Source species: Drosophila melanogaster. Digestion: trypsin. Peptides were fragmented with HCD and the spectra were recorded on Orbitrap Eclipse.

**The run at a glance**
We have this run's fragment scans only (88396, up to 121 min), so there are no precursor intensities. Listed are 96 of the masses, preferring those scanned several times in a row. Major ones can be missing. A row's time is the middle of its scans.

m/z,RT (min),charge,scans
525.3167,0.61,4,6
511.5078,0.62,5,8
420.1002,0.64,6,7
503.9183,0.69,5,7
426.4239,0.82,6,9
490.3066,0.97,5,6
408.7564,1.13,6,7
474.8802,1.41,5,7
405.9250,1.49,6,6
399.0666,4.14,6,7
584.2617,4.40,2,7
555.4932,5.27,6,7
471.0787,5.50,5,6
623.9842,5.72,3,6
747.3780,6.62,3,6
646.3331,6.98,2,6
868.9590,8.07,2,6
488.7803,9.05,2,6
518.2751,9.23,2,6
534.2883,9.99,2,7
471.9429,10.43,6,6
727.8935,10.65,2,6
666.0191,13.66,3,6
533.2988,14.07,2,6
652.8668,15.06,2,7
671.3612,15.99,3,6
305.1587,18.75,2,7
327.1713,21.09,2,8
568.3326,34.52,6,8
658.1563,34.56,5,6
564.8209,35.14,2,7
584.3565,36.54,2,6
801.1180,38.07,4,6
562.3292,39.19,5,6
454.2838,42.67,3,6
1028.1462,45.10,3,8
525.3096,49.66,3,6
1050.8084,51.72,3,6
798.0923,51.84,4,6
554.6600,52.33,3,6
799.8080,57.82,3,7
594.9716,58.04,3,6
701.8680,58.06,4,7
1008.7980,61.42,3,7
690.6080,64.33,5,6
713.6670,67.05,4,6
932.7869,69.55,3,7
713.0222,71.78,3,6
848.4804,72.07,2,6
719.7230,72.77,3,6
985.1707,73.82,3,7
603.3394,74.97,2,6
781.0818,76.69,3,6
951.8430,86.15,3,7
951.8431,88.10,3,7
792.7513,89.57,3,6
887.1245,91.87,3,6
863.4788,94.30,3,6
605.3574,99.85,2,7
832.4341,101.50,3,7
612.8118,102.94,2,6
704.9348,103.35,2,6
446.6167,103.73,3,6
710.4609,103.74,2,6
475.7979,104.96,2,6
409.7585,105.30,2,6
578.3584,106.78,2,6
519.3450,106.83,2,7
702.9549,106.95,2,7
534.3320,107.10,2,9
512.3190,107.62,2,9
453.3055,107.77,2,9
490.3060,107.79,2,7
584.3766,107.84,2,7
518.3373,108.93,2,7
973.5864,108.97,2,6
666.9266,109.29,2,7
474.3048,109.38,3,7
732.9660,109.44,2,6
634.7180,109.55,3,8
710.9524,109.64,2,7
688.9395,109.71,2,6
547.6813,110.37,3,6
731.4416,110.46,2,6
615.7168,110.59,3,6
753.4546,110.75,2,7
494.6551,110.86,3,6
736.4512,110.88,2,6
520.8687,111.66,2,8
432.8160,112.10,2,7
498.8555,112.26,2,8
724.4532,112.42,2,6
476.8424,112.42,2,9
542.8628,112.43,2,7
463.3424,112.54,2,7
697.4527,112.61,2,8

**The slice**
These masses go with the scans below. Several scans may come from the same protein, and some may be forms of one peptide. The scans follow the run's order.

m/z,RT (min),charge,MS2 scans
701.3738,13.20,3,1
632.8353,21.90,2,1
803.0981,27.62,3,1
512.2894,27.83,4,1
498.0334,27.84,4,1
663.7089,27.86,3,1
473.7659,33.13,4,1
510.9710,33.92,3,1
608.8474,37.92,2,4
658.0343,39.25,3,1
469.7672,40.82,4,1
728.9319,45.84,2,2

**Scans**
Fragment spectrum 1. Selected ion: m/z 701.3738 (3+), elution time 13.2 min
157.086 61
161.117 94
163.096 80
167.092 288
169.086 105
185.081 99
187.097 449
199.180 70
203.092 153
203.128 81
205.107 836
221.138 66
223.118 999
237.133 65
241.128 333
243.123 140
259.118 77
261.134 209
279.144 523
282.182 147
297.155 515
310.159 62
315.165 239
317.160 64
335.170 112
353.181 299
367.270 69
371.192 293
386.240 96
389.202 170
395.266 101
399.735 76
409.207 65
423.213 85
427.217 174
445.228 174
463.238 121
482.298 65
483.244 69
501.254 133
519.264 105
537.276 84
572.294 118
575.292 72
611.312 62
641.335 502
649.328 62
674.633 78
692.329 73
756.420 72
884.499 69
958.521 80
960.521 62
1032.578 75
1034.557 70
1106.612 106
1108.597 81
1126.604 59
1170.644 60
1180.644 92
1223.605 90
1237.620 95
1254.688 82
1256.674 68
Shortlist: no confident match

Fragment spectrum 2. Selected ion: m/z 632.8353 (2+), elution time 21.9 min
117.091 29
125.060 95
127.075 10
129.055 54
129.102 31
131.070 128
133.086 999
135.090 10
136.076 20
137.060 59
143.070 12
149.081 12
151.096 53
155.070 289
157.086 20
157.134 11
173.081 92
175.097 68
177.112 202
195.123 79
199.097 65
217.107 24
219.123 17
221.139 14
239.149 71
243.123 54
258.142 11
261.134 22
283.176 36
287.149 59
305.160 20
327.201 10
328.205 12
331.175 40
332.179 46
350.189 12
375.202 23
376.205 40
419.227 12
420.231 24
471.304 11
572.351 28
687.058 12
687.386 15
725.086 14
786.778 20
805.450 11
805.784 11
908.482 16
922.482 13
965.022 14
Shortlist: unidentified

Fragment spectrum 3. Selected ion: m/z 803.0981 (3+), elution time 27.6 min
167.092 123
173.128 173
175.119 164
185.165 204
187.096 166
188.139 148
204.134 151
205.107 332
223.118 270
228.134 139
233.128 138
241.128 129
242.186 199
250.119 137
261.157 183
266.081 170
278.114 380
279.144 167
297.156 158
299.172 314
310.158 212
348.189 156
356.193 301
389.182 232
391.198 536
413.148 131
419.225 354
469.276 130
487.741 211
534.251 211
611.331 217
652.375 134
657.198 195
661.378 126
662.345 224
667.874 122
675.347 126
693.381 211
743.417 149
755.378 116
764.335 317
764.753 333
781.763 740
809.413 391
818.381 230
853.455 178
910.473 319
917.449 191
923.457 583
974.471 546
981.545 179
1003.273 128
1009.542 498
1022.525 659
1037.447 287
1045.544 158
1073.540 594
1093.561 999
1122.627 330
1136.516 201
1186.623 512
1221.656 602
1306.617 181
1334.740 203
Shortlist:
1) DM[+15.9949]RQTVAVGVIKAVNFKDASGGK (99%)
Ions assigned: 1093.561 -> y11 | 781.763 -> prec-CH4SO³⁺ | 1022.525 -> y10 | 1221.656 -> y12 | 1073.540 -> b10 | 923.457 -> y9 | 974.471 -> b9 | 391.198 -> FKD internal | 1186.623 -> b11 | 1009.542 -> b10-CH4SO | 809.413 -> y8 | 419.225 -> y5 | 764.753 -> y22³⁺ | 1122.627 -> b11-CH4SO | 910.473 -> b9-CH4SO | 818.381 -> b7 | 662.345 -> y7 | 611.331 -> y12²⁺ | 693.381 -> b13²⁺ | 534.251 -> y6 | 487.741 -> b9²⁺ | 1334.740 -> y13 | 242.186 -> IK internal | 917.449 -> b8 | 261.157 -> y3 | 853.455 -> b8-CH4SO | 1045.544 -> a10 | 348.189 -> y4 | 204.134 -> y2 | 228.134 -> AVG internal | 667.874 -> y13²⁺

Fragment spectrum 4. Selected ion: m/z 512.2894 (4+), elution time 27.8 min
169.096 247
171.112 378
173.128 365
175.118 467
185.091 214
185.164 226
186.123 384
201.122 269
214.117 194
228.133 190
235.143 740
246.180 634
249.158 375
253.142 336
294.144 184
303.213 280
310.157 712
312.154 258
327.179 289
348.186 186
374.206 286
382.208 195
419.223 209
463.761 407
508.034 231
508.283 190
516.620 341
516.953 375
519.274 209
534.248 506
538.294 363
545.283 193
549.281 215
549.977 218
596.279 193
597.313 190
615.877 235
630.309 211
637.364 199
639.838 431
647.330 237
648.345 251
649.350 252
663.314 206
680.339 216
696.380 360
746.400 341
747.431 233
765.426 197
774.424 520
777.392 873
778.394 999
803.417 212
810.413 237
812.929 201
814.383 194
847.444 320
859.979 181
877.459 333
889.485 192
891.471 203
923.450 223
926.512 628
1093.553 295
Shortlist:
1) QTVAVGVIK[+57.0215]AVNFKDASGGK (40%)
Ions assigned: 774.424 -> y15²⁺ | 534.248 -> y6 | 639.838 -> y12²⁺ | 186.123 -> y2-H2O | 516.953 -> y15³⁺ M+1 | 538.294 -> b6-H2O | 696.380 -> y13²⁺ | 516.620 -> y15³⁺ | 1093.553 -> y11 | 312.154 -> b3-NH3 | 923.450 -> y9 | 419.223 -> y5 | 637.364 -> b7-H2O | 382.208 -> b4-H2O | 228.133 -> AVG internal | 348.186 -> y4

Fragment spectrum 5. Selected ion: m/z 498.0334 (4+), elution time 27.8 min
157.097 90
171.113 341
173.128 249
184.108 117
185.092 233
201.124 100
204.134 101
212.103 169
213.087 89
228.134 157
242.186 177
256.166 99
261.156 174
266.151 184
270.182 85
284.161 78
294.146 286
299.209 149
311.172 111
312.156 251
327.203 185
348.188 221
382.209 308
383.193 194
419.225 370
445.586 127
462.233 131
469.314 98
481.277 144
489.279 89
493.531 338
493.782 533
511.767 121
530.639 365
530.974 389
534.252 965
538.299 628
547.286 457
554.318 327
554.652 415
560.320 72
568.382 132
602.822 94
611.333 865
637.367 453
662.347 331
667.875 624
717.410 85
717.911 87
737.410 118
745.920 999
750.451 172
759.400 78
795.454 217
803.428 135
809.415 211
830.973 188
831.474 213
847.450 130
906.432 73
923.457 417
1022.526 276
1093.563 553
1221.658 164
Compared with scan 3, the neutral mass is about 418.17 Da lighter. Recurring here: that scan's y7, y8, y9, y10, y11, y12, y12²⁺ and y13²⁺.
Shortlist:
1) QTVAVGVIKAVNFKDASGGK (99%)
Ions assigned: 745.920 -> y15²⁺ | 534.252 -> y6 | 611.333 -> y12²⁺ | 538.299 -> b6-H2O | 667.875 -> y13²⁺ | 1093.563 -> y11 | 493.782 -> prec-NH3⁴⁺ | 547.286 -> y11²⁺ | 637.367 -> b7-H2O | 923.457 -> y9 | 554.652 -> y17³⁺ M+1 | 530.974 -> y16³⁺ M+1 | 419.225 -> y5 | 530.639 -> y16³⁺ | 171.113 -> VA internal | 493.531 -> prec-H2O⁴⁺ | 662.347 -> y7 | 554.318 -> y17³⁺ | 382.209 -> b4-H2O | 1022.526 -> y10 | 312.156 -> b3-NH3 | 173.128 -> TV-CO internal | 348.188 -> y4 | 795.454 -> y16²⁺ | 831.474 -> y17²⁺ M+1 | 809.415 -> y8 | 383.193 -> b4-NH3 | 830.973 -> y17²⁺ | 327.203 -> VAVG internal | 242.186 -> IK internal | 261.156 -> y3 | 750.451 -> b8-H2O | 212.103 -> b2-H2O | 1221.658 -> y12 | 228.134 -> AVG internal | 299.209 -> KAV internal | 481.277 -> b5-H2O | 462.233 -> y9²⁺ | 445.586 -> y13³⁺ | 511.767 -> y10²⁺ | 737.410 -> y15-NH3²⁺ | 311.172 -> b3-H2O | 204.134 -> y2 | 201.124 -> TV internal | 256.166 -> VGV internal | 602.822 -> y12-NH3²⁺ | 157.097 -> VG internal | 489.279 -> VNFK internal | 213.087 -> b2-NH3 | 717.911 -> y14²⁺ M+1 | 717.410 -> y14²⁺ | 270.182 -> VAV internal | 906.432 -> y9-NH3

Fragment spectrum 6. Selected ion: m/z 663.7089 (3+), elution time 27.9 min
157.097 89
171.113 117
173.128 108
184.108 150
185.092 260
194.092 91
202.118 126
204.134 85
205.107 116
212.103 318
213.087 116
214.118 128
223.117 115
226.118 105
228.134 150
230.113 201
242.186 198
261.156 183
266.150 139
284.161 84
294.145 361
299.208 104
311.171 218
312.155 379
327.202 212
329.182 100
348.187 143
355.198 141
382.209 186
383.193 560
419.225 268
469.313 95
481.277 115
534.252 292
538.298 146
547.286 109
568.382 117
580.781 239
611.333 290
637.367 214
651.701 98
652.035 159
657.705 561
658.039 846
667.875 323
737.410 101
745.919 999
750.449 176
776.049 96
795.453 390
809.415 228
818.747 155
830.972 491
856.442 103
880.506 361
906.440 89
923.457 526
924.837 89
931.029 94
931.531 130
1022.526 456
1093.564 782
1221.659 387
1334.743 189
The same neutral mass as scan 5, at another charge and at about the same time. Shared peaks include scan 5's y11, y11²⁺, y12, y12²⁺, y13²⁺, y15²⁺, y16²⁺ and y17²⁺.
Shortlist:
1) QTVAVGVIKAVNFKDASGGK (99%)
Ions assigned: 745.919 -> y15²⁺ | 658.039 -> prec-NH3³⁺ | 1093.564 -> y11 | 657.705 -> prec-H2O³⁺ | 383.193 -> b4-NH3 | 923.457 -> y9 | 830.972 -> y17²⁺ | 1022.526 -> y10 | 795.453 -> y16²⁺ | 1221.659 -> y12 | 312.155 -> b3-NH3 | 880.506 -> y18²⁺ | 667.875 -> y13²⁺ | 212.103 -> b2-H2O | 534.252 -> y6 | 611.333 -> y12²⁺ | 419.225 -> y5 | 809.415 -> y8 | 311.171 -> b3-H2O | 637.367 -> b7-H2O | 327.202 -> VAVG internal | 230.113 -> b2 | 242.186 -> IK internal | 1334.743 -> y13 | 382.209 -> b4-H2O | 261.156 -> y3 | 750.449 -> b8-H2O | 228.134 -> AVG internal | 538.298 -> b6-H2O | 348.187 -> y4 | 931.531 -> y19²⁺ M+1 | 214.118 -> VN internal | 202.118 -> a2 | 171.113 -> VA internal | 213.087 -> b2-NH3 | 481.277 -> b5-H2O | 547.286 -> y11²⁺ | 299.208 -> KAV internal | 737.410 -> y15-NH3²⁺ | 329.182 -> b3 | 931.029 -> y19²⁺ | 157.097 -> VG internal | 204.134 -> y2

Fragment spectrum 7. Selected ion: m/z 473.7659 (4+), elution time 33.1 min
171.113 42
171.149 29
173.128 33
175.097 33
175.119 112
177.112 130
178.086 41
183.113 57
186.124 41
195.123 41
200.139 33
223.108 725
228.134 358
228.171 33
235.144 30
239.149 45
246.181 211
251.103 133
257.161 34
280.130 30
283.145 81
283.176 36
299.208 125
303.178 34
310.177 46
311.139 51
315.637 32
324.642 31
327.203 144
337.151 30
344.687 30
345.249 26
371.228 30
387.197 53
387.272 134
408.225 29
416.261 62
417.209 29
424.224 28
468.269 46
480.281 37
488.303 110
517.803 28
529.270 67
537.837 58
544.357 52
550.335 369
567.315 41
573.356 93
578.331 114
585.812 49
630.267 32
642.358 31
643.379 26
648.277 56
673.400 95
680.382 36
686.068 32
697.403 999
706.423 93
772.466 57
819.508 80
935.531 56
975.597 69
Against scan 3, this peptide measures about 515.24 Da lighter. Moved by the same mass: that scan's y9 to 408.225 (y3 here), y11 to 578.331 (y5 here), y12 to 706.423 (y6 here), y13 to 819.508 (y7 here).
Shortlist:
1) DM[+15.9949]RQTVAVGVIKAVNFK (90%)
Ions assigned: 578.331 -> y5 | 488.303 -> y9²⁺ | 573.356 -> y11²⁺ | 706.423 -> y6 | 819.508 -> y7 | 975.597 -> y9 | 537.837 -> y10²⁺ | 648.277 -> b5 | 630.267 -> b5-H2O | 315.637 -> b5-H2O²⁺ | 324.642 -> b5²⁺ | 408.225 -> y3

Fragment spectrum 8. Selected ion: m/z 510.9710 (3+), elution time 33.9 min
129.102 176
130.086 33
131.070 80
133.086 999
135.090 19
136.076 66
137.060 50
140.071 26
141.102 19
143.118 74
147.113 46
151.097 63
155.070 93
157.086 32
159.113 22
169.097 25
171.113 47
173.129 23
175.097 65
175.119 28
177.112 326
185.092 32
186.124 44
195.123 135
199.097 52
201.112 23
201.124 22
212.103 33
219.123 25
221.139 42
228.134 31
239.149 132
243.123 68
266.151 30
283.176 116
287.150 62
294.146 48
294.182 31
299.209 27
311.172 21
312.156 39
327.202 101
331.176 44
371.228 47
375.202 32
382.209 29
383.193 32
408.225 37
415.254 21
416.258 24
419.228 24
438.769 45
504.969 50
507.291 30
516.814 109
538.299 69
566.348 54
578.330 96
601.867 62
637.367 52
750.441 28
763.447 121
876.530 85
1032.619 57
Relative to scan 5, this peptide measures about 458.21 Da lighter. Shifted by that mass, divided by the ion's charge: scan 5's y12 to 763.447 (y6 here), y13²⁺ to 438.769 (y7²⁺ here), y15²⁺ to 516.814 (y9²⁺ here), y16²⁺ to 566.348 (y10²⁺ here), y17²⁺ to 601.867 (y11²⁺ here).
Shortlist:
1) QTVAVGVIK[+57.0215]AVNFK (90%)
Ions assigned: 129.102 -> y1-H2O | 763.447 -> y6 | 516.814 -> y9²⁺ | 327.202 -> VAVG internal | 578.330 -> y5 | 876.530 -> y7 | 538.299 -> b6-H2O | 601.867 -> y11²⁺ | 1032.619 -> y9 | 566.348 -> y10²⁺ | 637.367 -> b7-H2O | 504.969 -> prec-H2O³⁺ | 371.228 -> TVAV internal | 147.113 -> y1 | 438.769 -> y7²⁺ | 312.156 -> b3-NH3 | 408.225 -> y3 | 130.086 -> y1-NH3 | 212.103 -> b2-H2O | 383.193 -> b4-NH3 | 294.182 -> y2 | 228.134 -> AVG internal | 507.291 -> y4 | 382.209 -> b4-H2O | 311.172 -> b3-H2O

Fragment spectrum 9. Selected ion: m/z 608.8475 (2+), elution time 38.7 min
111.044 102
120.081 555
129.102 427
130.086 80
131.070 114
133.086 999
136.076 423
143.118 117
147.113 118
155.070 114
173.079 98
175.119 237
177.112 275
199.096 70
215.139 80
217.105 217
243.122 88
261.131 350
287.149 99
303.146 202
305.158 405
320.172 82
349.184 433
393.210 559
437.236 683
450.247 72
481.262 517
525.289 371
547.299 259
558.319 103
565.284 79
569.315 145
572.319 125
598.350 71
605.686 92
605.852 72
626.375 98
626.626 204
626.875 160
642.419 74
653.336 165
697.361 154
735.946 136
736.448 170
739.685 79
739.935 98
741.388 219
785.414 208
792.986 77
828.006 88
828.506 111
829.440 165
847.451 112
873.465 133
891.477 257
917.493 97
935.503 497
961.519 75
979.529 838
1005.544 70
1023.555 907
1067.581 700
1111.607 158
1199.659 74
Shortlist: no reliable match

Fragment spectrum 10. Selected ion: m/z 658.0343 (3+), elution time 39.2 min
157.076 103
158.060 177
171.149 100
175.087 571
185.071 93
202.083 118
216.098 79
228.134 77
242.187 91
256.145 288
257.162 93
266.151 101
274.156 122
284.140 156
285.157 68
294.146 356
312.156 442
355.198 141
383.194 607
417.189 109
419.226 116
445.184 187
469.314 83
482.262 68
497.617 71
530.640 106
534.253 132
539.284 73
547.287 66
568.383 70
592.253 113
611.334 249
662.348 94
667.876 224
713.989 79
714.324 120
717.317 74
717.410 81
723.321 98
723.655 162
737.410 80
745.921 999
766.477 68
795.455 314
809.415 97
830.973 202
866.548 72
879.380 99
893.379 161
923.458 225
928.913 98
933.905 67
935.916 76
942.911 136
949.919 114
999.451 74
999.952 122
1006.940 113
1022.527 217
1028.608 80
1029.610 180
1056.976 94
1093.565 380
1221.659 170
Compared with scan 5, this peptide measures about 17.02 Da lighter. The peaks in common include scan 5's y11²⁺, y12, y12²⁺, y13²⁺, y14²⁺, y15²⁺, y16²⁺ and y17²⁺.
Shortlist:
1) [-17.0265]-QTVAVGVIKAVNFKDASGGK (99%)
Ions assigned: 745.921 -> y15²⁺ | 383.194 -> b4 | 312.156 -> b3 | 1093.565 -> y11 | 294.146 -> b3-H2O | 795.455 -> y16²⁺ | 611.334 -> y12²⁺ | 923.458 -> y9 | 667.876 -> y13²⁺ | 1022.527 -> y10 | 830.973 -> y17²⁺ | 1221.659 -> y12 | 355.198 -> a4 | 534.253 -> y6 | 202.083 -> SGG internal | 419.226 -> y5 | 809.415 -> y8 | 662.348 -> y7 | 242.187 -> IK internal | 717.410 -> y14²⁺ | 737.410 -> y15-NH3²⁺ | 216.098 -> ASG internal | 228.134 -> AVG internal | 539.284 -> b6 | 482.262 -> b5 | 285.157 -> AVN internal | 547.287 -> y11²⁺

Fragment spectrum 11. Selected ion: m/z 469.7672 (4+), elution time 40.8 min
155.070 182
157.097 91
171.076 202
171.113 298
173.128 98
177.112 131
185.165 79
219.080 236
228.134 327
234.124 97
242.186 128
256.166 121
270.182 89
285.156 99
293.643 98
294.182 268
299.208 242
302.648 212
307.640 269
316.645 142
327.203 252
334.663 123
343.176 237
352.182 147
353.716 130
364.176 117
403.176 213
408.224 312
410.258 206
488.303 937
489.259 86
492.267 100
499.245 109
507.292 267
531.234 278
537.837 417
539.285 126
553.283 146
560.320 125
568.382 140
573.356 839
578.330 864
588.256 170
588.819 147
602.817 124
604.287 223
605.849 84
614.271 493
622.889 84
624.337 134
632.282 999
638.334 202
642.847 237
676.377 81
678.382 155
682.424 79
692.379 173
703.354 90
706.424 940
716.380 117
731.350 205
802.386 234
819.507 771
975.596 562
Compared with scan 7, the neutral mass is about 15.99 Da lighter. Recurring here: that scan's y3, y5, y6, y7, y9, y9²⁺, y10²⁺ and y11²⁺. Moved by the same mass, divided by the ion's charge: scan 7's b5 to 632.282, b5²⁺ to 316.645.
Shortlist:
1) DMRQTVAVGVIKAVNFK (99%)
Ions assigned: 632.282 -> b5 | 706.424 -> y6 | 488.303 -> y9²⁺ | 578.330 -> y5 | 573.356 -> y11²⁺ | 819.507 -> y7 | 975.596 -> y9 | 614.271 -> b5-H2O | 537.837 -> y10²⁺ | 228.134 -> AVG internal | 408.224 -> y3 | 171.113 -> VA internal | 531.234 -> b4 | 307.640 -> b5-H2O²⁺ | 294.182 -> y2 | 507.292 -> y4 | 327.203 -> VAVG internal | 299.208 -> KAV internal | 219.080 -> a2 | 802.386 -> b7 | 604.287 -> a5 | 403.176 -> b3 | 410.258 -> y7²⁺ | 731.350 -> b6 | 316.645 -> b5²⁺ | 353.716 -> y6²⁺ | 242.186 -> IK internal | 256.166 -> VGV internal | 285.156 -> AVN internal | 157.097 -> VG internal | 703.354 -> a6 | 270.182 -> VAV internal | 622.889 -> y12²⁺ | 676.377 -> b13-H2O²⁺

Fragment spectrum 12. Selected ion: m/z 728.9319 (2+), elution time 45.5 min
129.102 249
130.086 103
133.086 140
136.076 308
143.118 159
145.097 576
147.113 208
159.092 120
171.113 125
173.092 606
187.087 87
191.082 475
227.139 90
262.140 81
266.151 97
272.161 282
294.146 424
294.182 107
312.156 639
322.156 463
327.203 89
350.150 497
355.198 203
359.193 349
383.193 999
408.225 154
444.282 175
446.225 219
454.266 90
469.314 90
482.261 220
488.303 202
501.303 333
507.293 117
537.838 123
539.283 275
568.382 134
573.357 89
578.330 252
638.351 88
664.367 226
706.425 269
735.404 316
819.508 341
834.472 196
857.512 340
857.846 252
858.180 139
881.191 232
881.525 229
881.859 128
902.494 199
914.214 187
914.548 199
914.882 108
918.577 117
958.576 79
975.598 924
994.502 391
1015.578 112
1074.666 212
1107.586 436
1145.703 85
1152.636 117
Compared with scan 8, the neutral mass is about 74.04 Da lighter. Shared peaks include scan 8's y1, y2, y3, y4 and y5.
Shortlist:
1) [-17.0265]-QTVAVGVIKAVNFK (99%)
Ions assigned: 383.193 -> b4 | 975.598 -> y9 | 312.156 -> b3 | 294.146 -> b3-H2O | 819.508 -> y7 | 272.161 -> TVA internal | 539.283 -> b6 | 706.425 -> y6 | 578.330 -> y5 | 129.102 -> y1-H2O | 482.261 -> b5 | 1074.666 -> y10 | 147.113 -> y1 | 355.198 -> a4 | 488.303 -> y9²⁺ | 408.225 -> y3 | 537.838 -> y10²⁺ | 918.577 -> y8 | 507.293 -> y4 | 294.182 -> y2 | 130.086 -> y1-NH3 | 454.266 -> a5 | 327.203 -> VAVG internal | 573.357 -> y11²⁺ | 638.351 -> b7 | 1145.703 -> y11 | 958.576 -> y9-NH3
Likely co-fragmented peptide: YWLC[+57.0215]VAYGPSIK (2+), giving 350.150 -> b2 | 444.282 -> y4 | 501.303 -> y5 | 664.367 -> y6 | 735.404 -> y7 | 834.472 -> y8 | 994.502 -> y9 | 1107.586 -> y10

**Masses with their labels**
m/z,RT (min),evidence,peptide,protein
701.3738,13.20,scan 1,unlabelled,-
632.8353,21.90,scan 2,unlabelled,-
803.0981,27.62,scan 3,DM[+15.9949]RQTVAVGVIKAVNFKDASGGK,eEF1alpha1
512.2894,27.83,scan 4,QTVAVGVIK[+57.0215]AVNFKDASGGK (only a guess),"eEF1alpha1, if the peptide is right"
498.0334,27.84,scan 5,QTVAVGVIKAVNFKDASGGK,eEF1alpha1
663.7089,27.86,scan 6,QTVAVGVIKAVNFKDASGGK,eEF1alpha1
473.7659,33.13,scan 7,DM[+15.9949]RQTVAVGVIKAVNFK,eEF1alpha1
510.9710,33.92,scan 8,QTVAVGVIK[+57.0215]AVNFK,eEF1alpha1
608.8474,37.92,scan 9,unlabelled,-
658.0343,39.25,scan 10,[-17.0265]-QTVAVGVIKAVNFKDASGGK,eEF1alpha1
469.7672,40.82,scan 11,DMRQTVAVGVIKAVNFK,eEF1alpha1
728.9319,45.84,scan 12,[-17.0265]-QTVAVGVIKAVNFK,eEF1alpha1

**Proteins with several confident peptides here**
- Scans 3, 5, 6, 7, 8, 10, 11 and 12: 4 peptides of Elongation factor 1-alpha 1 (eEF1alpha1, P08736). These scans cover residues 428-450 of its 463 residues. Scan 4 may belong here too.